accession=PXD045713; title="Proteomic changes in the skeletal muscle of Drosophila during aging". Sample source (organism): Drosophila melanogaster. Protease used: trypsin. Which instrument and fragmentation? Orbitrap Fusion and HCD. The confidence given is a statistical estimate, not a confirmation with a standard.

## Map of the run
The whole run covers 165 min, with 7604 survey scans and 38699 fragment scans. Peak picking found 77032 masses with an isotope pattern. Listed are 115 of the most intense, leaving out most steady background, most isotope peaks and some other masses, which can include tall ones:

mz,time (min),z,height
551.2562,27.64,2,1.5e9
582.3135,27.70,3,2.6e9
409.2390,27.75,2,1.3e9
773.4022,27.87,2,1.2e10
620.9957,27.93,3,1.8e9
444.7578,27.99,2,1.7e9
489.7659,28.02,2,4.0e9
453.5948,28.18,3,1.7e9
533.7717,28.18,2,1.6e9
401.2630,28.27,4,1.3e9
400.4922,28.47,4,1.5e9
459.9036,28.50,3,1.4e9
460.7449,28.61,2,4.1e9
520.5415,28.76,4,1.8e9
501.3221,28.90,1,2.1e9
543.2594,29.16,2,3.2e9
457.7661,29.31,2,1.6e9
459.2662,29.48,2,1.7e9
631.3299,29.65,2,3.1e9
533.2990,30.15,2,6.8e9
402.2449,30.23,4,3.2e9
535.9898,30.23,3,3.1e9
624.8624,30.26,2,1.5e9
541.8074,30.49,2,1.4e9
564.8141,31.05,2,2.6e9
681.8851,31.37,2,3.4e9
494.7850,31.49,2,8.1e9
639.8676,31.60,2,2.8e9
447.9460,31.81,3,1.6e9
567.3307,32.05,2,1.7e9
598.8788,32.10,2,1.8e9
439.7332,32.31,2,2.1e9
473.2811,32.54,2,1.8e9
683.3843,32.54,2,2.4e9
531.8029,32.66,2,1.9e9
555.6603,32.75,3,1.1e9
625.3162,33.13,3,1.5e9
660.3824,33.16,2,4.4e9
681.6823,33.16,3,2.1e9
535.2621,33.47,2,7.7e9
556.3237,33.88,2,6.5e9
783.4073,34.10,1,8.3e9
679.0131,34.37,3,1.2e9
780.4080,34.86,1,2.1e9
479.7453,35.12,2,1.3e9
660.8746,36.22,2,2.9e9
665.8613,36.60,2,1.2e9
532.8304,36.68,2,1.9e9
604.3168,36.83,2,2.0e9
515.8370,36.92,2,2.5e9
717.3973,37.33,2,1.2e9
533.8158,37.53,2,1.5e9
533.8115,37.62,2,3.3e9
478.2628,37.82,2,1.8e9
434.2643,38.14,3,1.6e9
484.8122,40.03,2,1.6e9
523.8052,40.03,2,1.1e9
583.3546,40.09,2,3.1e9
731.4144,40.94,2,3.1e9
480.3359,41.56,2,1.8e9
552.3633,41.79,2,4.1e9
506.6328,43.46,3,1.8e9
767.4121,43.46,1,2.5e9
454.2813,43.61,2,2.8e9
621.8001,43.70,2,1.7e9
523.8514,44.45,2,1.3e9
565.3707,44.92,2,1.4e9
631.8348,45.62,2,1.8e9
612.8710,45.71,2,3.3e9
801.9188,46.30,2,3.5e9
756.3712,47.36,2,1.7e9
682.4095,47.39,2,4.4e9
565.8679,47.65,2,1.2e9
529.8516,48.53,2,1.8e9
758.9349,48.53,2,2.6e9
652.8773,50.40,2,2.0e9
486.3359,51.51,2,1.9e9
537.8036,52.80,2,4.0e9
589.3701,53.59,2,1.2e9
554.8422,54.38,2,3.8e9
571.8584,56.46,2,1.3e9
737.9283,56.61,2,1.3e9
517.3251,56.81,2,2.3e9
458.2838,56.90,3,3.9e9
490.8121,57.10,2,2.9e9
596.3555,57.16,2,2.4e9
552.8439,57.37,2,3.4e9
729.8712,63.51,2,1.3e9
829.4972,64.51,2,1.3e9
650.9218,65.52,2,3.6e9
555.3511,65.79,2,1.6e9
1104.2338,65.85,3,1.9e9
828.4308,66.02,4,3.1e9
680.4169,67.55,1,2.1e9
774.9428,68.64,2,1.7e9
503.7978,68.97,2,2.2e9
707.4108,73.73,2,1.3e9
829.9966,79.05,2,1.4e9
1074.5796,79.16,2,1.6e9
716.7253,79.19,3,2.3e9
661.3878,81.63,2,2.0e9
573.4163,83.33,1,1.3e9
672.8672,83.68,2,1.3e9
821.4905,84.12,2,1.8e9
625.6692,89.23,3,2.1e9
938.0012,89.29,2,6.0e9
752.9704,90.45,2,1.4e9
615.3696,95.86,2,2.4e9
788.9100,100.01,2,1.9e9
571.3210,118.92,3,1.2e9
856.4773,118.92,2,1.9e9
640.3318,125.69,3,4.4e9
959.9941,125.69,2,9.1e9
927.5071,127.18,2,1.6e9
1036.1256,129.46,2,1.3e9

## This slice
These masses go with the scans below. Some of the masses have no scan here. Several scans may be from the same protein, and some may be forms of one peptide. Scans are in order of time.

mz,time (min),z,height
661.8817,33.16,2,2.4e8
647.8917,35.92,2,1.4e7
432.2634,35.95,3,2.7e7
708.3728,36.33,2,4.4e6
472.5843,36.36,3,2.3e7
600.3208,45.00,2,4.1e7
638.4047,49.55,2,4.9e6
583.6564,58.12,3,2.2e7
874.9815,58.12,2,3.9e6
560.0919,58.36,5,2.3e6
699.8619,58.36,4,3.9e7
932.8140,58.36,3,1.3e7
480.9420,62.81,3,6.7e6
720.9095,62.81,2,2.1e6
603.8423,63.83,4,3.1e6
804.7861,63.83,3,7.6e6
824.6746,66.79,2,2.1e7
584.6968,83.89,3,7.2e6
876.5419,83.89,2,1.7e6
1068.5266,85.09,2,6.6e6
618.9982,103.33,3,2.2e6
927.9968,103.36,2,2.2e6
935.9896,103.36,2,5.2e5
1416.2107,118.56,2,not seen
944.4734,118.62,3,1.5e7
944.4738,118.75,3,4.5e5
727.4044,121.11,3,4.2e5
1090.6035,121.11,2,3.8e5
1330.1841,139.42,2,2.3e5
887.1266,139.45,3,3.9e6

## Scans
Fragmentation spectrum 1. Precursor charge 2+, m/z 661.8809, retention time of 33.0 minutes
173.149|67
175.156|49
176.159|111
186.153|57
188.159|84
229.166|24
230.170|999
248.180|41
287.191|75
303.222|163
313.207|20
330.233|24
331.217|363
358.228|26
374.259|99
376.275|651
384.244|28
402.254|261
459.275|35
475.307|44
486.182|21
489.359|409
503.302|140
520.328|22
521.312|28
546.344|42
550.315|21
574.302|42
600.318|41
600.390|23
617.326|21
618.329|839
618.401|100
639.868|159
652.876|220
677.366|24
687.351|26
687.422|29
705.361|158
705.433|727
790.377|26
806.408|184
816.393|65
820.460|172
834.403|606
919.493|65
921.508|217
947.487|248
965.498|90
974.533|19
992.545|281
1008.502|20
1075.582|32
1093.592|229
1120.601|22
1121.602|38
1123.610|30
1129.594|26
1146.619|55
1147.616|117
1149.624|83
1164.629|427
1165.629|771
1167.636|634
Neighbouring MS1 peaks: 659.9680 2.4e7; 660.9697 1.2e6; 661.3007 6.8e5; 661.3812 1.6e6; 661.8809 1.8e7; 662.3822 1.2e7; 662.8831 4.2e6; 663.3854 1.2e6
Fragment annotation:
ion	m/z
y1	376.28
y2	489.36
y3	618.40
y4	705.43
y5	820.46
y6	921.51
y7	992.55
b1	331.22
b2	402.25
b3	503.30
b4	618.33
b5	705.36
b6	834.40
b7	947.49
y3-H2O	600.39
y4-H2O	687.42
y7-H2O	974.53
b2-H2O	384.24
b4-H2O	600.32
b5-H2O	687.35
b6-H2O	816.39
a1	303.22
a2	374.26
a3	475.31
a5	677.37
a6	806.41
a7	919.49
parent-H2O 2+	652.88
cleaved tag	230.17
Best candidate: [+229.1629]-TATDSEIK[+229.1629] - 99%
Protein: RH07106p (Dmel\CG3061, Q9VFP0)

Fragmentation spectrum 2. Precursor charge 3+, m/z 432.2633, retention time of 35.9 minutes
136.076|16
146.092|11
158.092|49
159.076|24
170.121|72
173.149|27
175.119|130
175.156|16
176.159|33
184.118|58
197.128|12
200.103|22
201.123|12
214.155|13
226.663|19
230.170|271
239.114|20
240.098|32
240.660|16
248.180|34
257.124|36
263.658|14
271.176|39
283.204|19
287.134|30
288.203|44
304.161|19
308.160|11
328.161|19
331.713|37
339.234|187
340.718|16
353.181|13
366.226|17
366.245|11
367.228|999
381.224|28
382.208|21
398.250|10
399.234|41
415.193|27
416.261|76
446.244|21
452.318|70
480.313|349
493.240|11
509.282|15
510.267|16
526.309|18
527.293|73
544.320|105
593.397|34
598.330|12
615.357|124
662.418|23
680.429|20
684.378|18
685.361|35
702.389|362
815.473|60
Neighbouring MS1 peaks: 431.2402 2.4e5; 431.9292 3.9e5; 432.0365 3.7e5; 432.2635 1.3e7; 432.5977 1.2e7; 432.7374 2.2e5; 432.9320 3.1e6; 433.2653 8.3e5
Fragment annotation:
ion	m/z
y1	175.12
y2	288.20
y3	416.26
y4	544.32
y5	615.36
y6	702.39
y7	815.47
b1	367.23
b1 2+	184.12
b2	480.31
b2 2+	240.66
b3	593.40
b4	680.43
b4 2+	340.72
y1-NH3	158.09
y2-NH3	271.18
y3-H2O	398.25
y3-NH3	399.23
y4-H2O	526.31
y4-NH3	527.29
y5-NH3	598.33
y6-H2O	684.38
y6-NH3	685.36
b4-H2O	662.42
b4-H2O 2+	331.71
a1	339.23
a2	452.32
internal SA	159.08
internal AQ	200.10
internal LS	201.12
internal QQ	257.12
internal SAQ	287.13
internal AQQ	328.16
internal SAQQ	415.19
cleaved tag	230.17
Best candidate: [+229.1629]-HILSAQQLR - 99%
Protein: diacylglycerol cholinephosphotransferase (bbc-RB, U3GRY8)

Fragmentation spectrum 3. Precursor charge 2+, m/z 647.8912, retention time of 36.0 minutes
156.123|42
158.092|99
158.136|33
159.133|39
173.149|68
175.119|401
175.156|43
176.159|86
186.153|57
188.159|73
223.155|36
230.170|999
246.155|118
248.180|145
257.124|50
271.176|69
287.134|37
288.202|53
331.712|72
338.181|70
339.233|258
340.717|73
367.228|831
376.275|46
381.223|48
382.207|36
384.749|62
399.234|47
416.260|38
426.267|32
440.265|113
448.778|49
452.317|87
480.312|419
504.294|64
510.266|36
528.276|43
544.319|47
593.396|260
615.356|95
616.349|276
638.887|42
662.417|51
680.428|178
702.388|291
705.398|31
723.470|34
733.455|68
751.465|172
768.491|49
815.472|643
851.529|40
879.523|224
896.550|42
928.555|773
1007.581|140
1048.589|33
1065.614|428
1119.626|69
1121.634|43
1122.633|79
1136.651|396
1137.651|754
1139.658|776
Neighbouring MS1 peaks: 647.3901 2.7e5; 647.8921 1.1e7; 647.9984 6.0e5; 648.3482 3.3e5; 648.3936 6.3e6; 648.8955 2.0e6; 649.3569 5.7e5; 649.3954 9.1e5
Same neutral mass as scan 2, at another charge and at about the same time. Recurring here: scan 2's b4 2+, y1, y2, y3, y4, y5, y6 and y7.
Fragment annotation:
ion	m/z
y1	175.12
y2	288.20
y3	416.26
y4	544.32
y5	615.36
y6	702.39
y7	815.47
y8	928.56
b1	367.23
b2	480.31
b3	593.40
b4	680.43
b4 2+	340.72
b5	751.47
b6	879.52
b6 2+	440.27
b7	1007.58
b7 2+	504.29
y1-NH3	158.09
y2-NH3	271.18
y3-NH3	399.23
b4-H2O	662.42
b4-H2O 2+	331.71
b5-H2O	733.46
a1	339.23
a2	452.32
a5	723.47
a6	851.53
parent-H2O 2+	638.89
internal QQ	257.12
internal SAQ	287.13
cleaved tag	230.17
Best candidate: [+229.1629]-HILSAQQLR - 99%
Protein: diacylglycerol cholinephosphotransferase (bbc-RB, U3GRY8)

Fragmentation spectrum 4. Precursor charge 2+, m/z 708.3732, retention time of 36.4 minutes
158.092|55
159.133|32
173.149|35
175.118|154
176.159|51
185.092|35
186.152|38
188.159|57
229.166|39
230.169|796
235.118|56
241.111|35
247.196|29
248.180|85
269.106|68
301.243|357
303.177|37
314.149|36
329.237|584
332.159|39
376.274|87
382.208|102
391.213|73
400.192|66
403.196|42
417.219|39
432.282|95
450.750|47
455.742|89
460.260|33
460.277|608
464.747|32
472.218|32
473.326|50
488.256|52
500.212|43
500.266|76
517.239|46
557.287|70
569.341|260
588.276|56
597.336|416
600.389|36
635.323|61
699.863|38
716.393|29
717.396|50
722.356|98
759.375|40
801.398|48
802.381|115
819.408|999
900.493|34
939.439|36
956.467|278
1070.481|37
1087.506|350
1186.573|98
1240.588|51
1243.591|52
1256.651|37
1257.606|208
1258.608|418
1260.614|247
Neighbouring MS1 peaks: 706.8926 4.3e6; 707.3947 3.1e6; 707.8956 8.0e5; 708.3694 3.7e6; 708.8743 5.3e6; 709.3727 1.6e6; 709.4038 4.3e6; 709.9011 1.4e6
Fragment annotation:
ion	m/z
y1	175.12
y3	303.18
y4	417.22
y5	488.26
y6	635.32
y7	722.36
y8	819.41
y9	956.47
y10	1087.51
b1	329.24
b2	460.28
b3	597.34
b5 2+	391.21
b6 2+	464.75
b7 2+	500.27
b8 2+	557.29
y1-NH3	158.09
y4-NH3	400.19
y8-H2O	801.40
y8-NH3	802.38
y9-NH3	939.44
y10-NH3	1070.48
b5-H2O 2+	382.21
b6-H2O 2+	455.74
a1	301.24
a2	432.28
a3	569.34
parent-NH3 2+	699.86
internal PS	185.09
internal HP	235.12
internal MH-CO	241.11
internal MH	269.11
internal PSF-H2O	314.15
internal PSF	332.16
internal PSFA	403.20
internal PSFAN	517.24
internal PSFANA	588.28
cleaved tag	230.17
Best candidate: [+229.1629]-VMHPSFANAGR - 99%
Protein: Gelsolin (Gel, Q07171)

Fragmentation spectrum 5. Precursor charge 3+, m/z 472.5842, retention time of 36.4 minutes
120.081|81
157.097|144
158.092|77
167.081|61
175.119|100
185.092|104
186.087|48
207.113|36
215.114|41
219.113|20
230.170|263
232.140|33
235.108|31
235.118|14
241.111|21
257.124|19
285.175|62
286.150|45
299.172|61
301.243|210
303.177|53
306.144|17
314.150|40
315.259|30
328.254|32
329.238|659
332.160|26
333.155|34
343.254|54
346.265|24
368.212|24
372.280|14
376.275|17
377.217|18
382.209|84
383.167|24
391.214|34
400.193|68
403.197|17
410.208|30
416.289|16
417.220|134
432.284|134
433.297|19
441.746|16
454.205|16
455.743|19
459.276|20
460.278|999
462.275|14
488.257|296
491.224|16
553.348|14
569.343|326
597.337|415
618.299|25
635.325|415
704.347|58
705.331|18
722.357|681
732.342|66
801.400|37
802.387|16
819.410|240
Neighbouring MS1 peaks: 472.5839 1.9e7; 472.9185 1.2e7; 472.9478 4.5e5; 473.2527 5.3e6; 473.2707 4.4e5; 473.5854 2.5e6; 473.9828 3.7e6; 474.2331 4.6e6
The same neutral mass as scan 4, in a different charge state and at about the same time. The peaks in common include that scan's b5 2+, y1, y3, y4, y5, y6, y7 and y8.
Fragment annotation:
ion	m/z
y1	175.12
y2	232.14
y3	303.18
y4	417.22
y5	488.26
y6	635.33
y7	722.36
y8	819.41
y8 2+	410.21
b1	329.24
b2	460.28
b3	597.34
b3 2+	299.17
b5 2+	391.21
y1-NH3	158.09
y2-NH3	215.11
y3-NH3	286.15
y4-NH3	400.19
y6-NH3	618.30
y7-H2O	704.35
y7-NH3	705.33
y8-H2O	801.40
y8-NH3	802.39
b5-H2O 2+	382.21
b6-H2O 2+	455.74
a1	301.24
a2	432.28
a3	569.34
internal PS-CO	157.10
internal PS-H2O	167.08
internal PS	185.09
internal AN	186.09
internal SF-CO	207.11
internal FA	219.11
internal SF	235.11
internal HP	235.12
internal ANA	257.12
internal SFA	306.14
internal PSF-H2O	314.15
internal PSF	332.16
internal FAN	333.16
internal PSFA	403.20
immonium F	120.08
cleaved tag	230.17
Best candidate: [+229.1629]-VMHPSFANAGR - 99%
Protein: Gelsolin (Gel, Q07171)

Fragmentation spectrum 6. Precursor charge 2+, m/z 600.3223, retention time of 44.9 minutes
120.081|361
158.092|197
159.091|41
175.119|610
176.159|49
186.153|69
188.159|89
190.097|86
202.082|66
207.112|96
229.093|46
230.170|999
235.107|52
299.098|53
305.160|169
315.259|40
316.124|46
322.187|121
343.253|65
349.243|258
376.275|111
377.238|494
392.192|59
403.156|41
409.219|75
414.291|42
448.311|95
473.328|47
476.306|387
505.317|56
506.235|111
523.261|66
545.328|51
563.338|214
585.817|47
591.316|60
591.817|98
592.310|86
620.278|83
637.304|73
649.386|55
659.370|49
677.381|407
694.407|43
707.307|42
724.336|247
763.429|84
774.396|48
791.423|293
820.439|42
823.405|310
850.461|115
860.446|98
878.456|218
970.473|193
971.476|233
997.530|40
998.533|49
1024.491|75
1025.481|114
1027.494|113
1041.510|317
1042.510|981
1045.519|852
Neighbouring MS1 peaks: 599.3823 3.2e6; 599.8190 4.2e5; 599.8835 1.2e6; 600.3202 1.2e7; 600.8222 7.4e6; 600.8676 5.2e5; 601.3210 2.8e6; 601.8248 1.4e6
Fragment annotation:
ion	m/z
y1	175.12
y2	322.19
y3	409.22
y4	523.26
y5	637.30
y6	724.34
y7	823.41
b1	377.24
b2	476.31
b3	563.34
b4	677.38
b5	791.42
b6	878.46
y1-NH3	158.09
y2-NH3	305.16
y3-NH3	392.19
y4-NH3	506.24
y5-NH3	620.28
y6-NH3	707.31
b3-H2O	545.33
b4-H2O	659.37
b5-NH3	774.40
b6-H2O	860.45
a1	349.24
a2	448.31
a4	649.39
a5	763.43
a6	850.46
parent-H2O 2+	591.32
internal SN	202.08
internal SF-CO	207.11
internal NN	229.09
internal SF	235.11
internal SNN	316.12
internal SNNS	403.16
immonium F	120.08
cleaved tag	230.17
Best candidate: [+229.1629]-FVSNNSFR - 99%
Protein: EG:100G10.4 protein (EG:100G10.4, O76864)

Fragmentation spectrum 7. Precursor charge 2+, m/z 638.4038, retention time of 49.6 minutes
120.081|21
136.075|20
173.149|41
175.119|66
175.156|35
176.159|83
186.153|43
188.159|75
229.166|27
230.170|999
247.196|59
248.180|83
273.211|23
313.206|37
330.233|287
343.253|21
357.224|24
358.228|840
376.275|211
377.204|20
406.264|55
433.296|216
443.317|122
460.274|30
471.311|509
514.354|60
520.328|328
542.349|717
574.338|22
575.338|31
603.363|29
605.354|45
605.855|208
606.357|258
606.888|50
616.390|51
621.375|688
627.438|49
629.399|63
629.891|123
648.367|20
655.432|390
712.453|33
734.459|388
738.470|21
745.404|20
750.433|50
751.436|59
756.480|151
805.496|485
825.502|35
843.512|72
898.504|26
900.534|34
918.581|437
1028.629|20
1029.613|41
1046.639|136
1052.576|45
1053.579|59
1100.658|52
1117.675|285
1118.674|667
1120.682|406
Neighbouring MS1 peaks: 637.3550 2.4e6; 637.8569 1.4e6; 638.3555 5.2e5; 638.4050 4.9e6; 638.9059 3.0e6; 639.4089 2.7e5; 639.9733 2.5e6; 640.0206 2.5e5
Fragment annotation:
ion	m/z
y1	376.28
y2	433.30
y3	520.33
y4	621.38
y5	734.46
y6	805.50
y7	918.58
b1	358.23
b2	471.31
b3	542.35
b4	655.43
b5	756.48
b6	843.51
b7	900.53
y4-H2O	603.36
b5-H2O	738.47
b6-H2O	825.50
a1	330.23
a2	443.32
a3	514.35
a4	627.44
parent-H2O 2+	629.40
parent-NH3 2+	629.89
cleaved tag	230.17
Best candidate: [+229.1629]-QLAITSGK[+229.1629] - 99%
Protein: Receptor mediated endocytosis 8, isoform A (Rme-8, A1Z7S0)

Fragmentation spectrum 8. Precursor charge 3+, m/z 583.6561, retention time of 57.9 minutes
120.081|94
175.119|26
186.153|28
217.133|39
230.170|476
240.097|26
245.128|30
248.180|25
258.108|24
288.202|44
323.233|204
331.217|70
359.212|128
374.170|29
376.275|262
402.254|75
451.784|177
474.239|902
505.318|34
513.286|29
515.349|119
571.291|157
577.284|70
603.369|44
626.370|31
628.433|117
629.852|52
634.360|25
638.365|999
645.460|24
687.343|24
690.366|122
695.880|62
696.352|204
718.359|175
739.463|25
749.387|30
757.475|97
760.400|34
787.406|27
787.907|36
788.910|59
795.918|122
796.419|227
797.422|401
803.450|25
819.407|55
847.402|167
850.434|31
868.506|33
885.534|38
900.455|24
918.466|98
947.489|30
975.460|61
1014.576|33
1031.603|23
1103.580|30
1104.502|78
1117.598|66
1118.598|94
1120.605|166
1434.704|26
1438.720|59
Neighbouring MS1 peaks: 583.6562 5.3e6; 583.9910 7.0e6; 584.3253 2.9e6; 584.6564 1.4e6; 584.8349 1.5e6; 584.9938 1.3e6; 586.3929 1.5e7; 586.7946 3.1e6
Fragment annotation:
ion	m/z
y1	376.28
y3	645.46
y3 2+	323.23
y5 2+	451.78
y6	1031.60
y8 2+	638.37
y9 2+	695.88
b1	359.21
b2	474.24
b3	571.29
b4	718.36
b5	847.40
b6	975.46
b7	1104.50
b9 2+	687.34
y2-NH3	515.35
y3-NH3	628.43
y4-NH3	757.48
y5-NH3	885.53
y6-NH3	1014.58
y8-NH3 2+	629.85
a1	331.22
a4	690.37
a5	819.41
internal PF-CO	217.13
internal EQ-H2O	240.10
internal PF	245.13
internal EQ	258.11
internal PFE	374.17
immonium F	120.08
cleaved tag	230.17
Best candidate: [+229.1629]-EDPFEQELRK[+229.1629] - 99%
Protein: Aspartyl beta-hydroxylase, isoform L (Asph, A0A0B4KFS5)

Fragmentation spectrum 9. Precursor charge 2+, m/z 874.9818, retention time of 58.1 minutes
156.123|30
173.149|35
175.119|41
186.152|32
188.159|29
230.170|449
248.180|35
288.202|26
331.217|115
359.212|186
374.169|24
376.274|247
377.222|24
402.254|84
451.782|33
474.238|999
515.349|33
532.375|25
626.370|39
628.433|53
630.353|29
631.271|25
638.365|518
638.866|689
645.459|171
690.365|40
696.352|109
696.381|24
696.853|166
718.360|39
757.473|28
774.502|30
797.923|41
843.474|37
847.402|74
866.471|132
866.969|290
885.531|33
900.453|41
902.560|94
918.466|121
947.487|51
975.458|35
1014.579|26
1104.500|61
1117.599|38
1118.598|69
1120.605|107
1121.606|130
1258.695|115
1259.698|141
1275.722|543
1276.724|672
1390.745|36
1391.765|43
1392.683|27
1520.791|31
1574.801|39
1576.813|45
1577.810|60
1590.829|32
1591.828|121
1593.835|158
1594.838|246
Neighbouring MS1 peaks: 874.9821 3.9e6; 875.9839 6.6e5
The same neutral mass as scan 8, at another charge and at about the same time. Recurring here: that scan's b4, b5, b6, b7, y1, y3, y5 2+ and y8 2+.
Fragment annotation:
ion	m/z
y1	376.27
y2	532.38
y3	645.46
y4	774.50
y5	902.56
y5 2+	451.78
y8	1275.72
y8 2+	638.37
y9	1390.75
b1	359.21
b2	474.24
b4	718.36
b5	847.40
b6	975.46
b7	1104.50
y2-NH3	515.35
y3-NH3	628.43
y4-NH3	757.47
y5-NH3	885.53
y6-NH3	1014.58
y8-NH3	1258.70
a1	331.22
a4	690.37
parent-NH3 2+	866.47
internal PFE	374.17
internal PFEQE	631.27
cleaved tag	230.17
y8 2+ iso1	638.87
y8-NH3 iso1	1259.70
y8 iso1	1276.72
Best candidate: [+229.1629]-EDPFEQELRK[+229.1629] - 99%
Protein: Aspartyl beta-hydroxylase, isoform L (Asph, A0A0B4KFS5)

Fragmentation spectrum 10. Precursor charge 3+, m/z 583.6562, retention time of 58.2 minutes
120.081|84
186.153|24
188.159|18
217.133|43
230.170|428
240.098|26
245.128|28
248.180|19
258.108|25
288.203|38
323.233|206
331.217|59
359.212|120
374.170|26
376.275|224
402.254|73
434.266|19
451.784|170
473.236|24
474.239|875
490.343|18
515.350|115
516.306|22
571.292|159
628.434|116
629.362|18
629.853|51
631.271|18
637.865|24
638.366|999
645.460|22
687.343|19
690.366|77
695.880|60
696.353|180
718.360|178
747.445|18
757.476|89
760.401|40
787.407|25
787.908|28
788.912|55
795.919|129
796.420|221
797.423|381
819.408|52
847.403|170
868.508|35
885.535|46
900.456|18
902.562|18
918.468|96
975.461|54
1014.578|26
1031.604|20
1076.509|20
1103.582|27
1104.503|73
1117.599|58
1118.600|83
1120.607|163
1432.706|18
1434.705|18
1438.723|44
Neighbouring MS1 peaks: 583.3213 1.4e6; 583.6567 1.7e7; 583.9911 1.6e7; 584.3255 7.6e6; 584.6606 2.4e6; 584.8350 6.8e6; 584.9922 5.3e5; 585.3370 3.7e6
Same precursor as scan 8 and at about the same time. Shared peaks include scan 8's b9 2+, y1, y3, y3 2+, y5 2+, y6, y8 2+ and y9 2+.
Fragment annotation:
ion	m/z
y1	376.28
y3	645.46
y3 2+	323.23
y5	902.56
y5 2+	451.78
y6	1031.60
y6 2+	516.31
y8 2+	638.37
y9 2+	695.88
b1	359.21
b2	474.24
b3	571.29
b4	718.36
b5	847.40
b6	975.46
b7	1104.50
b9 2+	687.34
y2-NH3	515.35
y3-NH3	628.43
y4-NH3	757.48
y5-NH3	885.54
y6-NH3	1014.58
y8-H2O 2+	629.36
y8-NH3 2+	629.85
a1	331.22
a4	690.37
a5	819.41
a7	1076.51
internal PF-CO	217.13
internal EQ-H2O	240.10
internal PF	245.13
internal EQ	258.11
internal PFE	374.17
internal PFEQE	631.27
immonium F	120.08
cleaved tag	230.17
Best candidate: [+229.1629]-EDPFEQELRK[+229.1629] - 99%
Protein: Aspartyl beta-hydroxylase, isoform L (Asph, A0A0B4KFS5)

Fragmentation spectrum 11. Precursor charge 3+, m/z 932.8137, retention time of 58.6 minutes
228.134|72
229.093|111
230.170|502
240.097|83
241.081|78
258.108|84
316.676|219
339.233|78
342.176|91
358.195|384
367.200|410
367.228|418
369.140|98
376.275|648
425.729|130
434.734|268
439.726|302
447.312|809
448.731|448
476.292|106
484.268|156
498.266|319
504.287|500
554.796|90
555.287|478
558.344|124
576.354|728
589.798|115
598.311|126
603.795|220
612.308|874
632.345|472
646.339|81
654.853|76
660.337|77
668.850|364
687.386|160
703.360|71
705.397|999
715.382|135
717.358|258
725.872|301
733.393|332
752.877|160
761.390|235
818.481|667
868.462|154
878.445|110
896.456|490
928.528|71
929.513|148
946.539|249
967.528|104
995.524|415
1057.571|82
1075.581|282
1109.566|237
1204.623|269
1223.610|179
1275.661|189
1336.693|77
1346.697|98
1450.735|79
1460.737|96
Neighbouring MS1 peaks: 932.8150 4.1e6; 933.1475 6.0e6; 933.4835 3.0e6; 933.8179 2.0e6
Fragment annotation:
ion	m/z
y1	376.28
y2	447.31
y3	576.35
y4	705.40
y5	818.48
y6	946.54
y7	1075.58
y8	1204.62
y9	1275.66
y10	1346.70
y11	1460.74
b1	367.23
b2	504.29
b3	632.35
b3 2+	316.68
b4	733.39
b4 2+	367.20
b5	896.46
b5 2+	448.73
b6	995.52
b6 2+	498.27
b7	1109.57
b7 2+	555.29
b8	1223.61
b8 2+	612.31
b9	1336.69
b9 2+	668.85
b10	1450.74
b10 2+	725.87
b11 2+	761.39
y3-H2O	558.34
y4-H2O	687.39
y6-H2O	928.53
y6-NH3	929.51
y7-H2O	1057.57
b4-H2O	715.38
b4-H2O 2+	358.20
b5-H2O	878.45
b5-H2O 2+	439.73
b8-NH3 2+	603.80
b9-NH3 2+	660.34
b10-NH3 2+	717.36
b11-NH3 2+	752.88
a1	339.23
a2	476.29
a5	868.46
a6	967.53
internal NL	228.13
internal NN	229.09
internal EQ-H2O	240.10
internal EQ	258.11
internal NNL	342.18
cleaved tag	230.17
Best candidate: [+229.1629]-HHQTYVNNLNAAEEQLEEAK[+229.1629] - 99%
Protein: Superoxide dismutase [Mn], mitochondrial (Sod2, Q00637)

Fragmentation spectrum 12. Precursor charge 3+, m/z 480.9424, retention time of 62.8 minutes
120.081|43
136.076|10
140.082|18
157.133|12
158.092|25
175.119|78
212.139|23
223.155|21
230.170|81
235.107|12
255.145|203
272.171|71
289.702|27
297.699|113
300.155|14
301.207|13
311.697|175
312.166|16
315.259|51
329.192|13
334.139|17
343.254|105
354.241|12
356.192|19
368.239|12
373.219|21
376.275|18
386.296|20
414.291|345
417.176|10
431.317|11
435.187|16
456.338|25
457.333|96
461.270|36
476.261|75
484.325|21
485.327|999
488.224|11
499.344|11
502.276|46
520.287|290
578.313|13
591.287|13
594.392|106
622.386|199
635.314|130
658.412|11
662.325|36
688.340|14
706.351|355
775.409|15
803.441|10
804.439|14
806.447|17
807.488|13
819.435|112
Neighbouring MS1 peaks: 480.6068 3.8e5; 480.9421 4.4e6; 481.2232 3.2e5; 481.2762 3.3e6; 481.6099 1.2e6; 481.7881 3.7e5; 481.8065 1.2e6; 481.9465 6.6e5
Fragment annotation:
ion	m/z
y1	175.12
y2	272.17
y3	373.22
y4	520.29
y5	635.31
y6	706.35
y7	819.44
b1	343.25
b2	414.29
b3	485.33
b4	622.39
b4 2+	311.70
b5 2+	368.24
b7 2+	461.27
y1-NH3	158.09
y2-NH3	255.15
y3-NH3	356.19
y4-H2O	502.28
y6-H2O	688.34
a1	315.26
a2	386.30
a3	457.33
a4	594.39
internal IAD	300.16
internal ADF	334.14
internal ADFT	435.19
immonium F	120.08
cleaved tag	230.17
Best candidate: [+229.1629]-IAAHIADFTPR - 99%
Protein: Receptor mediated endocytosis 8, isoform A (Rme-8, A1Z7S0)

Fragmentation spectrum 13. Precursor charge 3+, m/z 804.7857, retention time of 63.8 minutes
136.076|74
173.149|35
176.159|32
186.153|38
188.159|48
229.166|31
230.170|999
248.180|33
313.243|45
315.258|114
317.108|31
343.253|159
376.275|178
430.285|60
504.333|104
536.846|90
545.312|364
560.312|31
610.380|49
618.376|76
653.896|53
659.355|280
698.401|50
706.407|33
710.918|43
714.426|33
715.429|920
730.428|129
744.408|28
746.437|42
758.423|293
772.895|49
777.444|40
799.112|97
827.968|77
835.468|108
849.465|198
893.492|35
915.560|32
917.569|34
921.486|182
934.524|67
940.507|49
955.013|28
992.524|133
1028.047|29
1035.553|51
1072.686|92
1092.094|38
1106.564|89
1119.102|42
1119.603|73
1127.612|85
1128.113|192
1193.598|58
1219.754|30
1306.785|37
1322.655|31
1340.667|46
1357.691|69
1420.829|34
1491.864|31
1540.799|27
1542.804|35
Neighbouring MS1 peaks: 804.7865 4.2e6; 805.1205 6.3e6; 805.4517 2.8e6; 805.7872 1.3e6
Fragment annotation:
ion	m/z
y1	376.28
y2	504.33
y3	618.38
y4	715.43
y5	1072.69
y5 2+	536.85
y6	1219.75
y6 2+	610.38
y7	1306.79
y7 2+	653.90
y8	1420.83
y8 2+	710.92
y9	1491.86
y9 2+	746.44
y10 2+	827.97
y12 2+	934.52
y14 2+	1035.55
b1	343.25
b2	430.29
b3	545.31
b4	659.36
b5	758.42
b6	921.49
b7	992.52
b8	1106.56
b9	1193.60
b10	1340.67
b11 2+	849.47
b13 2+	955.01
y4-NH3	698.40
b10-H2O	1322.66
a1	315.26
a5	730.43
a6	893.49
parent-NH3 3+	799.11
internal SDN	317.11
internal NSFK[+229.1629]	706.41
immonium Y	136.08
cleaved tag	230.17
Best candidate: [+229.1629]-LSDNVYANSFK[+229.1629]PNQK[+229.1629] - 99%
Protein: H/ACA ribonucleoprotein complex subunit 1 (Gar1, Q7KVQ0)

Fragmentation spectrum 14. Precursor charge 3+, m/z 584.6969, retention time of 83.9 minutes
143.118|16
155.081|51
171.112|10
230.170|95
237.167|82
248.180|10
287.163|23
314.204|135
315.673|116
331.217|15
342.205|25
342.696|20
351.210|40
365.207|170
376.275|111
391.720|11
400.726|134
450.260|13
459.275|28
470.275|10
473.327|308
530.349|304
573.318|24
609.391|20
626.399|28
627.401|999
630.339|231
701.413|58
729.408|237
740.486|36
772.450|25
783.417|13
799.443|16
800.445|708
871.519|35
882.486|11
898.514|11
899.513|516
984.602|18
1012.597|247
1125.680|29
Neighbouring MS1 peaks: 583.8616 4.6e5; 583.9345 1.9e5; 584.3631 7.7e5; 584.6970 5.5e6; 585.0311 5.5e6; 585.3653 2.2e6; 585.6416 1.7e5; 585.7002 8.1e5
Fragment annotation:
ion	m/z
y1	376.28
y2	473.33
y2 2+	237.17
y3	530.35
y4	627.40
y4 2+	314.20
y5	740.49
b1	331.22
b2	459.28
b3	573.32
b4	630.34
b5	729.41
b6	800.45
b7	899.51
b8	1012.60
b9	1125.68
y4-H2O	609.39
b6-NH3	783.42
b7-NH3	882.49
a5	701.41
a6	772.45
a7	871.52
a8	984.60
internal VA-CO	143.12
internal PG	155.08
internal VA	171.11
cleaved tag	230.17
Best candidate: [+229.1629]-TQNGVAVLIPGPK[+229.1629] - 99%
Protein: Receptor mediated endocytosis 8, isoform A (Rme-8, A1Z7S0)

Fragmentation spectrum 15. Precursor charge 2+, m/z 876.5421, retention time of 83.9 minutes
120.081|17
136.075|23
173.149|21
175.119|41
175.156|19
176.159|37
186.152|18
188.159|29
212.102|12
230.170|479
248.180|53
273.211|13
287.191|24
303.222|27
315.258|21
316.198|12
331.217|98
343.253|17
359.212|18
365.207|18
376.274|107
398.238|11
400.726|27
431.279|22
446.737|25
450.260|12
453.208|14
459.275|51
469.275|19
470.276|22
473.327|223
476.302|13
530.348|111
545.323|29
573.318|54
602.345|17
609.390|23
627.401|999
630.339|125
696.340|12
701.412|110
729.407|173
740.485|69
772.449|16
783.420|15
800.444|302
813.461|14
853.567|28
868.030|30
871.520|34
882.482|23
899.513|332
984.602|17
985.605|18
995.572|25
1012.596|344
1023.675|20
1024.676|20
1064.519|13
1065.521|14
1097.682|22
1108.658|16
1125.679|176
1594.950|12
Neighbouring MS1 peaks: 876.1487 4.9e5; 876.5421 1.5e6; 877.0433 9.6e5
Same neutral mass as scan 14, in a different charge state and at about the same time. The peaks in common include scan 14's b7, b8, b9, y1, y2, y3, y4 and y5.
Fragment annotation:
ion	m/z
y1	376.27
y2	473.33
y3	530.35
y4	627.40
y5	740.49
y6	853.57
y8	1023.68
b1	331.22
b2	459.28
b3	573.32
b4	630.34
b5	729.41
b6	800.44
b7	899.51
b8	1012.60
b9	1125.68
y4-H2O	609.39
b6-NH3	783.42
b7-NH3	882.48
b8-NH3	995.57
b9-NH3	1108.66
a1	303.22
a2	431.28
a3	545.32
a4	602.35
a5	701.41
a6	772.45
a7	871.52
a8	984.60
a9	1097.68
parent-NH3 2+	868.03
cleaved tag	230.17
a8 iso1	985.61
y8 iso1	1024.68
Best candidate: [+229.1629]-TQNGVAVLIPGPK[+229.1629] - 99%
Protein: Receptor mediated endocytosis 8, isoform A (Rme-8, A1Z7S0)

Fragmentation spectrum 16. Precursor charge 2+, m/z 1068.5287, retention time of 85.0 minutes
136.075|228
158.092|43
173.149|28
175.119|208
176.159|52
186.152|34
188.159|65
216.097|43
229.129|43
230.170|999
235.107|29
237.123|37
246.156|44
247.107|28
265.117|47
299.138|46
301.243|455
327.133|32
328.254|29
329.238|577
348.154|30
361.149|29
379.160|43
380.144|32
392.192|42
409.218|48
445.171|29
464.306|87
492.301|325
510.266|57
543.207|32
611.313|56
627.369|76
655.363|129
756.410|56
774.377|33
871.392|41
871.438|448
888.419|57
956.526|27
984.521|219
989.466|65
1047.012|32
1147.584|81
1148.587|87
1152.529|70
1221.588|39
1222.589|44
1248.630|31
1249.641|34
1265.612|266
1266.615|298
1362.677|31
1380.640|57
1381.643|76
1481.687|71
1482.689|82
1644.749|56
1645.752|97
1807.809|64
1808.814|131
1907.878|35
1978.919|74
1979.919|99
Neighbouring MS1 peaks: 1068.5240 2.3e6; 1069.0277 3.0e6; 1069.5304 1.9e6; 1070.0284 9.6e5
Fragment annotation:
ion	m/z
y1	175.12
y2	246.16
y3	409.22
y4	510.27
y5	611.31
y6	774.38
y7	888.42
y8	989.47
y9	1152.53
y10	1265.61
y11	1380.64
y12	1481.69
y13	1644.75
y14	1807.81
b1	329.24
b2	492.30
b3	655.36
b4	756.41
b5	871.44
b6	984.52
b7	1147.58
b8	1248.63
b9	1362.68
y1-NH3	158.09
y2-NH3	229.13
y3-NH3	392.19
y7-NH3	871.39
a1	301.24
a2	464.31
a3	627.37
a6	956.53
internal TN	216.10
internal YA	235.11
internal YT-CO	237.12
internal YT-H2O	247.11
internal YT	265.12
internal YY-CO	299.14
internal YY	327.13
internal YTN-H2O	361.15
internal YTN	379.16
internal YTD	380.14
internal YYTD	543.21
immonium Y	136.08
cleaved tag	230.17
b7 iso1	1148.59
b8 iso1	1249.64
y10 iso1	1266.62
y11 iso1	1381.64
y12 iso1	1482.69
y13 iso1	1645.75
y14 iso1	1808.81
Best candidate: [+229.1629]-VYYTDLYTNYTTYAR - 99%
Protein: glutamyl aminopeptidase (CG8775, Q86P55)

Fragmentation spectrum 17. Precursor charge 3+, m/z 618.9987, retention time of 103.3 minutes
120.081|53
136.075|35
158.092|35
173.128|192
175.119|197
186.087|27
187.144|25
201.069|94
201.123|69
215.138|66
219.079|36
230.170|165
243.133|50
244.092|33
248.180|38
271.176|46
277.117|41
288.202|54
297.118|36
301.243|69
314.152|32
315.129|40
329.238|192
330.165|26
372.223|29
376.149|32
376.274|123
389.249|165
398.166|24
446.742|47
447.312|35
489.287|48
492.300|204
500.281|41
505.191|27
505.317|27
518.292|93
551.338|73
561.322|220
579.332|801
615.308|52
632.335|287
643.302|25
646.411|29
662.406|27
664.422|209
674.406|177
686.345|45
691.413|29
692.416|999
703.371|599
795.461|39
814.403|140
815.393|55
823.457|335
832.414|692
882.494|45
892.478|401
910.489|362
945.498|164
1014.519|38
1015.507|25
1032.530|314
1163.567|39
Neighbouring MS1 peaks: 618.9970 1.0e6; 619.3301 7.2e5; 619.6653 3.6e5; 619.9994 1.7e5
Fragment annotation:
ion	m/z
y1	175.12
y2	288.20
y3	389.25
y4	518.29
y5	632.34
y6	703.37
y7	832.41
y8	945.50
y9	1032.53
y10	1163.57
b1	329.24
b2	492.30
b3	579.33
b4	692.42
b5	823.46
b6	910.49
y1-NH3	158.09
y2-NH3	271.18
y3-NH3	372.22
y4-H2O	500.28
y5-NH3	615.31
y6-NH3	686.35
y7-H2O	814.40
y7-NH3	815.39
y9-H2O	1014.52
y9-NH3	1015.51
b3-H2O	561.32
b4-H2O	674.41
b6-H2O	892.48
a1	301.24
a3	551.34
a4	664.42
a5	795.46
a6	882.49
internal SL-CO	173.13
internal AN	186.09
internal TL-CO	187.14
internal MS-H2O	201.07
internal SL	201.12
internal TL	215.14
internal MS	219.08
internal LE	243.13
internal NE	244.09
internal EAN-H2O	297.12
internal EAN	315.13
internal SLE	330.17
immonium Y	136.08
cleaved tag	230.17
Best candidate: [+229.1629]-VYSLMSLEANETLR - 99%
Protein: EG:100G10.4 protein (EG:100G10.4, O76864)

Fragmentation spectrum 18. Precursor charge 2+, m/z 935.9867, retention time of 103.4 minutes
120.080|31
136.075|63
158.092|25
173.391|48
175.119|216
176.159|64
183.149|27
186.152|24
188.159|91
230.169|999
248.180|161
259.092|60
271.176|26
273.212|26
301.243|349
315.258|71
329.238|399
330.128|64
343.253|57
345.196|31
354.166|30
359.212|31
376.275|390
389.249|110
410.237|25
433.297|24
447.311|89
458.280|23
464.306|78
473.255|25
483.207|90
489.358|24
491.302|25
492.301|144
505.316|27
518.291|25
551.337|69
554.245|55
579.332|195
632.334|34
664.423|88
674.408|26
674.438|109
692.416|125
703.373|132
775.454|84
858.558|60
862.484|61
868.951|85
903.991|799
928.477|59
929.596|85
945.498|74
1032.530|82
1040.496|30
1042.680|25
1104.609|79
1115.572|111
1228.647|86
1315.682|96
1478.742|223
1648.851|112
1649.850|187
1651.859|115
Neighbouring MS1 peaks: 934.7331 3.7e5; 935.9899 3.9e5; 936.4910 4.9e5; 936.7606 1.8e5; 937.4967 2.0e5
Relative to scan 17, the neutral mass is about 15.98 Da heavier. Shared peaks include scan 17's b4, y1, y3, y4, y5, y6, y8 and y9.
Fragment annotation:
ion	m/z
y1	175.12
y3	389.25
y4	518.29
y5	632.33
y6	703.37
y8	945.50
y8 2+	473.26
y9	1032.53
b1	329.24
b2	492.30
b3	579.33
b4	692.42
y1-NH3	158.09
y2-NH3	271.18
y8-NH3	928.48
y10-CH4SO	1115.57
y11-CH4SO	1228.65
y12-CH4SO	1315.68
y13-CH4SO	1478.74
b4-H2O	674.41
b5-CH4SO	775.45
b6-CH4SO	862.48
b8-CH4SO	1104.61
a1	301.24
a2	464.31
a3	551.34
a4	664.42
parent-CH4SO 2+	903.99
immonium Y	136.08
cleaved tag	230.17
Best candidate: [+229.1629]-VYSLM[+15.9949]SLEANETLR - 90%
Protein: EG:100G10.4 protein (EG:100G10.4, O76864)

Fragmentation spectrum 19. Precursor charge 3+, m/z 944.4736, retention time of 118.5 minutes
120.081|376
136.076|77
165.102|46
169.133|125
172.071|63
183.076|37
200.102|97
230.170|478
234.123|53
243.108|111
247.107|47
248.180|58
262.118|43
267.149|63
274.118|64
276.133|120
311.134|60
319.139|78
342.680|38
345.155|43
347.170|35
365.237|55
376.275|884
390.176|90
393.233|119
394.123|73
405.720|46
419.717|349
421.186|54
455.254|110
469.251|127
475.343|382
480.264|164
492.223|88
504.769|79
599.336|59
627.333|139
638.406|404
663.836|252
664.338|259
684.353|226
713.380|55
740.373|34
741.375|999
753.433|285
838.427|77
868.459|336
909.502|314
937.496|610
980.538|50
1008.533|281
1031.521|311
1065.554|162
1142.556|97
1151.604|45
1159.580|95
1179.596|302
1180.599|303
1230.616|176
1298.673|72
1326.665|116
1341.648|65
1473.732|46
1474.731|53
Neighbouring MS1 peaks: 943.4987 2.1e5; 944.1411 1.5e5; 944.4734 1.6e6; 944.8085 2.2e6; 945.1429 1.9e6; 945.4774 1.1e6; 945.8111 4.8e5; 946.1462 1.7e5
Fragment annotation:
ion	m/z
y1	376.28
y2	475.34
y3	638.41
y4	753.43
y5	868.46
y6	1031.52
y7	1159.58
y8	1230.62
b1	393.23
b2	480.26
b3	627.33
b4	684.35
b5	741.38
b6	838.43
b7	937.50
b8	1008.53
b9	1065.55
b10	1179.60
b11	1326.67
b12	1473.73
y7-NH3	1142.56
y9-NH3	1341.65
a1	365.24
a3	599.34
a5	713.38
a7	909.50
a8	980.54
a10	1151.60
a11	1298.67
internal GN	172.07
internal QA	200.10
internal NF-CO	234.12
internal AGN	243.11
internal NF	262.12
internal FQ	276.13
internal GNF	319.14
internal FQA	347.17
internal AGNF	390.18
internal YDD	394.12
immonium F	120.08
immonium Y	136.08
cleaved tag	230.17
b10 iso1	1180.60
b12 iso1	1474.73
Best candidate: [+229.1629]-YSFGGPVAGNFFQAQYDDYVK[+229.1629] - 99%
Protein: LP12095p (Pebp1, Q9VD01)

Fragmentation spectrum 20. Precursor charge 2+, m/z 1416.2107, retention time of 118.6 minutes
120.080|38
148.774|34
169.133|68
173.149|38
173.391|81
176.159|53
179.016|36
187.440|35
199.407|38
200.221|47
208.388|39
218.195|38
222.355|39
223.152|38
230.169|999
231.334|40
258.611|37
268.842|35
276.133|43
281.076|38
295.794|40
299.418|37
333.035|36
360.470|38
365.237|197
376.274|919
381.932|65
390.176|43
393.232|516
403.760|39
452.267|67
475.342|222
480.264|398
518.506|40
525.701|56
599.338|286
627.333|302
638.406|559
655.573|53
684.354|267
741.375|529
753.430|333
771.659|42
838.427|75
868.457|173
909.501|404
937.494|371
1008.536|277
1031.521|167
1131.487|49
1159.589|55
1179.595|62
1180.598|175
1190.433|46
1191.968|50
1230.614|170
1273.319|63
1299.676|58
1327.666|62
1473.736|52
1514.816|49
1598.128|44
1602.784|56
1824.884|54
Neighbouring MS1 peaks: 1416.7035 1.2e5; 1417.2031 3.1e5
Same neutral mass as scan 19, in a different charge state and at about the same time. The peaks in common include that scan's y1, y2, y3, y4, y5, y6, y7 and y8.
Fragment annotation:
ion	m/z
y1	376.27
y2	475.34
y3	638.41
y4	753.43
y5	868.46
y6	1031.52
y7	1159.59
y8	1230.61
b1	393.23
b2	480.26
b3	627.33
b4	684.35
b5	741.38
b6	838.43
b7	937.49
b8	1008.54
b10	1179.60
b12	1473.74
a1	365.24
a2	452.27
a3	599.34
a7	909.50
internal FQ	276.13
internal AGNF	390.18
immonium F	120.08
cleaved tag	230.17
Best candidate: [+229.1629]-YSFGGPVAGNFFQAQYDDYVK[+229.1629] - 99%
Protein: LP12095p (Pebp1, Q9VD01)

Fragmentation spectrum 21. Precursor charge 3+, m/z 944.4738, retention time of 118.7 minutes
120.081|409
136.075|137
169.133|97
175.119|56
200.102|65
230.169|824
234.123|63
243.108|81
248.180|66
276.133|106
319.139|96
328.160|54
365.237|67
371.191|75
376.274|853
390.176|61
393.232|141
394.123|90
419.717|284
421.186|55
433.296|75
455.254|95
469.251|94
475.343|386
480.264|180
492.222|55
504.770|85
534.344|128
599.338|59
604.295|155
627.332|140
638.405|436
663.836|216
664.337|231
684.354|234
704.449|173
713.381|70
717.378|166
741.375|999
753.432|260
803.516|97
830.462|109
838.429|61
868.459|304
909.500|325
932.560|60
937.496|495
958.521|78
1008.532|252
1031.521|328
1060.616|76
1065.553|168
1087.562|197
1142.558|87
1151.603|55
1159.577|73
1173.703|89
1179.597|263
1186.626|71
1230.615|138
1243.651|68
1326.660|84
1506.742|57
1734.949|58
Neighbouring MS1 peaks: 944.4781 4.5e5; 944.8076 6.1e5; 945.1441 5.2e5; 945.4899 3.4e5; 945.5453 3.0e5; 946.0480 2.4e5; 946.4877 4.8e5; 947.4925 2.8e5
Same precursor as scan 19 and at about the same time. Recurring here: that scan's y1, y2, y3, y4, y5, y6, y7 and y8.
Fragment annotation:
ion	m/z
y1	376.27
y2	475.34
y3	638.41
y4	753.43
y5	868.46
y6	1031.52
y7	1159.58
y8	1230.62
b1	393.23
b2	480.26
b3	627.33
b4	684.35
b5	741.38
b6	838.43
b7	937.50
b8	1008.53
b9	1065.55
b10	1179.60
b11	1326.66
y7-NH3	1142.56
a1	365.24
a3	599.34
a5	713.38
a7	909.50
a10	1151.60
internal QA	200.10
internal AGN	243.11
internal FQ	276.13
internal GNF	319.14
internal QAQ	328.16
internal AGNF	390.18
internal YDD	394.12
immonium F	120.08
immonium Y	136.08
cleaved tag	230.17
Best candidate: [+229.1629]-YSFGGPVAGNFFQAQYDDYVK[+229.1629] - 99%
Protein: LP12095p (Pebp1, Q9VD01)

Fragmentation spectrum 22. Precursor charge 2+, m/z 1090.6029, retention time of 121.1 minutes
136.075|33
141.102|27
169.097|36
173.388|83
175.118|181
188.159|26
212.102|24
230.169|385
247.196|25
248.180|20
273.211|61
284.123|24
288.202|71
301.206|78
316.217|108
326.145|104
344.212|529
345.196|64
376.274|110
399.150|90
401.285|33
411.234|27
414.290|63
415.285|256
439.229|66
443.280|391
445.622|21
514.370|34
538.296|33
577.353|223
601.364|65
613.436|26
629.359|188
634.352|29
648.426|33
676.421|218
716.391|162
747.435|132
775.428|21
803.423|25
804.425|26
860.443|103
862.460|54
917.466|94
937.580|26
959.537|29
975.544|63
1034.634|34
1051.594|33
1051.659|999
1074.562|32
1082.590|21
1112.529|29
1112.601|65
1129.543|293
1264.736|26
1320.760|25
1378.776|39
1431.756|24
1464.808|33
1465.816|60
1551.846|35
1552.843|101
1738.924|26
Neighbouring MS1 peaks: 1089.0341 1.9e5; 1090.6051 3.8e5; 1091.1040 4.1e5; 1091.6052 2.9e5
Fragment annotation:
ion	m/z
y1	175.12
y2	288.20
y3	401.29
y4	514.37
y5	613.44
y9	1051.66
y12	1320.76
y14	1464.81
y15	1551.85
b1	344.21
b2	443.28
b3	629.36
b4	716.39
b5	803.42
b6	860.44
b7	917.47
b9	1129.54
y8-NH3	937.58
y9-NH3	1034.63
a1	316.22
a2	415.29
a3	601.36
a5	775.43
internal PN	212.10
internal PNN	326.15
internal PNNI	439.23
internal PNNIV	538.30
cleaved tag	230.17
b5 iso1	804.43
Best candidate: [+229.1629]-NVWSSGGPDPNNIVLILR - 99%
Protein: Receptor mediated endocytosis 8, isoform A (Rme-8, A1Z7S0)

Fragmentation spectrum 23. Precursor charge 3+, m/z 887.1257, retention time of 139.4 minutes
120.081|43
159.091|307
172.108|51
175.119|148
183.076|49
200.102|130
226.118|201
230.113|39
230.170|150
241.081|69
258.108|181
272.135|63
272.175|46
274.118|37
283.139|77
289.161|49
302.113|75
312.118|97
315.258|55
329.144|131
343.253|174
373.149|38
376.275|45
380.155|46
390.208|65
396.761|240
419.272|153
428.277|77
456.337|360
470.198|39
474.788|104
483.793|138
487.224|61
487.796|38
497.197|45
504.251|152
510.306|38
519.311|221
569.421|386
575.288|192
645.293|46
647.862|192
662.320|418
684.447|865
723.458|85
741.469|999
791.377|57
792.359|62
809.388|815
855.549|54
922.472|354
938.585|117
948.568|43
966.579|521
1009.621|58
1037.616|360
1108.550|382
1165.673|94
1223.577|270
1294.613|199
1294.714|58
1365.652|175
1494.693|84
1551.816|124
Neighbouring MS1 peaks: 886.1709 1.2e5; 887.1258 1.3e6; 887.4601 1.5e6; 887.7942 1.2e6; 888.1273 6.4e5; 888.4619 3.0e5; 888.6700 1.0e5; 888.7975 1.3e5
Fragment annotation:
ion	m/z
y1	175.12
y2	289.16
y3	390.21
y4	504.25
y5	575.29
y6	662.32
y7	809.39
y8	922.47
y9	1108.55
y10	1223.58
y11	1294.61
y12	1365.65
y13	1494.69
b1	343.25
b2	456.34
b3	569.42
b4	684.45
b5	741.47
b7	966.58
b8	1037.62
b9	1165.67
b10	1294.71
b13	1551.82
y2-NH3	272.14
y4-NH3	487.22
y6-NH3	645.29
y7-H2O	791.38
y7-NH3	792.36
b5-H2O	723.46
b7-H2O	948.57
a1	315.26
a7	938.59
a8	1009.62
internal QA-CO	172.11
internal QA	200.10
internal PQ	226.12
internal QE-CO	230.11
internal QE	258.11
internal DW-CO	274.12
internal GPQ	283.14
internal DW	302.11
internal AQE	329.14
internal ADW	373.15
immonium F	120.08
immonium W	159.09
cleaved tag	230.17
Best candidate: [+229.1629]-LLLDGPQAQEAADWLFSANTNR - 99%
Protein: RE37361p (Sardh, Q8IGS5)

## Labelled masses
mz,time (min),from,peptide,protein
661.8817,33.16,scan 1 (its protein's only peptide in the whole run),[+229.1629]-TATDSEIK[+229.1629],RH07106p (Q9VFP0) (rests on one peptide)
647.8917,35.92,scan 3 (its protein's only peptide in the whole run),[+229.1629]-HILSAQQLR,bbc-RB (rests on one peptide)
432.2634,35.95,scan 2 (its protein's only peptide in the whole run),[+229.1629]-HILSAQQLR,bbc-RB (rests on one peptide)
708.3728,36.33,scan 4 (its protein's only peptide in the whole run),[+229.1629]-VMHPSFANAGR,Gel (rests on one peptide)
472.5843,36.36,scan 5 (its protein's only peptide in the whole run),[+229.1629]-VMHPSFANAGR,Gel (rests on one peptide)
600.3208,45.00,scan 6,[+229.1629]-FVSNNSFR,EG:100G10.4
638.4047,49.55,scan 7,[+229.1629]-QLAITSGK[+229.1629],Rme-8
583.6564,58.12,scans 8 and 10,[+229.1629]-EDPFEQELRK[+229.1629],Asph
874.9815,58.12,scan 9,[+229.1629]-EDPFEQELRK[+229.1629],Asph
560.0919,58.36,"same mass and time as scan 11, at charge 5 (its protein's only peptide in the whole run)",[+229.1629]-HHQTYVNNLNAAEEQLEEAK[+229.1629],Sod2 (rests on one peptide)
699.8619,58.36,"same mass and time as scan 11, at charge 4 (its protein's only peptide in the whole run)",[+229.1629]-HHQTYVNNLNAAEEQLEEAK[+229.1629],Sod2 (rests on one peptide)
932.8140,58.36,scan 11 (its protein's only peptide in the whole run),[+229.1629]-HHQTYVNNLNAAEEQLEEAK[+229.1629],Sod2 (rests on one peptide)
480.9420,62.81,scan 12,[+229.1629]-IAAHIADFTPR,Rme-8
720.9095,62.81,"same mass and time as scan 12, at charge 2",[+229.1629]-IAAHIADFTPR,Rme-8
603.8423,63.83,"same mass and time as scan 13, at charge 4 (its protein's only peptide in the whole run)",[+229.1629]-LSDNVYANSFK[+229.1629]PNQK[+229.1629],Gar1 (rests on one peptide)
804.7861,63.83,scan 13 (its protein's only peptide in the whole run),[+229.1629]-LSDNVYANSFK[+229.1629]PNQK[+229.1629],Gar1 (rests on one peptide)
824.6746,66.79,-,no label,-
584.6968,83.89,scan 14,[+229.1629]-TQNGVAVLIPGPK[+229.1629],Rme-8
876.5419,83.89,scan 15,[+229.1629]-TQNGVAVLIPGPK[+229.1629],Rme-8
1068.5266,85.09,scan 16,[+229.1629]-VYYTDLYTNYTTYAR,glutamyl aminopeptidase (Q86P55)
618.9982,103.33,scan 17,[+229.1629]-VYSLMSLEANETLR,EG:100G10.4
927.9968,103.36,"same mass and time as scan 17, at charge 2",[+229.1629]-VYSLMSLEANETLR,EG:100G10.4
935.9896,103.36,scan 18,[+229.1629]-VYSLM[+15.9949]SLEANETLR,EG:100G10.4
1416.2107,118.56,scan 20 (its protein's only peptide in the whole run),[+229.1629]-YSFGGPVAGNFFQAQYDDYVK[+229.1629],Pebp1 (rests on one peptide)
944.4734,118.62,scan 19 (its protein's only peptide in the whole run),[+229.1629]-YSFGGPVAGNFFQAQYDDYVK[+229.1629],Pebp1 (rests on one peptide)
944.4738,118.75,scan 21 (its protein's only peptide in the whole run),[+229.1629]-YSFGGPVAGNFFQAQYDDYVK[+229.1629],Pebp1 (rests on one peptide)
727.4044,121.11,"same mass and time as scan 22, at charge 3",[+229.1629]-NVWSSGGPDPNNIVLILR,Rme-8
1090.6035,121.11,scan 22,[+229.1629]-NVWSSGGPDPNNIVLILR,Rme-8
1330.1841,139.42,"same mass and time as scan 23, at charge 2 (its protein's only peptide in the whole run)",[+229.1629]-LLLDGPQAQEAADWLFSANTNR,Sardh (rests on one peptide)
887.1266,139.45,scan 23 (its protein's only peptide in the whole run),[+229.1629]-LLLDGPQAQEAADWLFSANTNR,Sardh (rests on one peptide)

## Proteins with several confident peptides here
- Scans 6, 17 and 18: 2 peptides of EG:100G10.4 protein (EG:100G10.4, O76864). These scans cover residues 90-97 and 139-152 of its 352 residues.
- Scans 7, 12, 14, 15 and 22: 4 peptides of Receptor mediated endocytosis 8, isoform A (Rme-8, A1Z7S0). These scans cover residues 1062-1074, 1216-1226, 1359-1376 and 1640-1647 of its 2408 residues.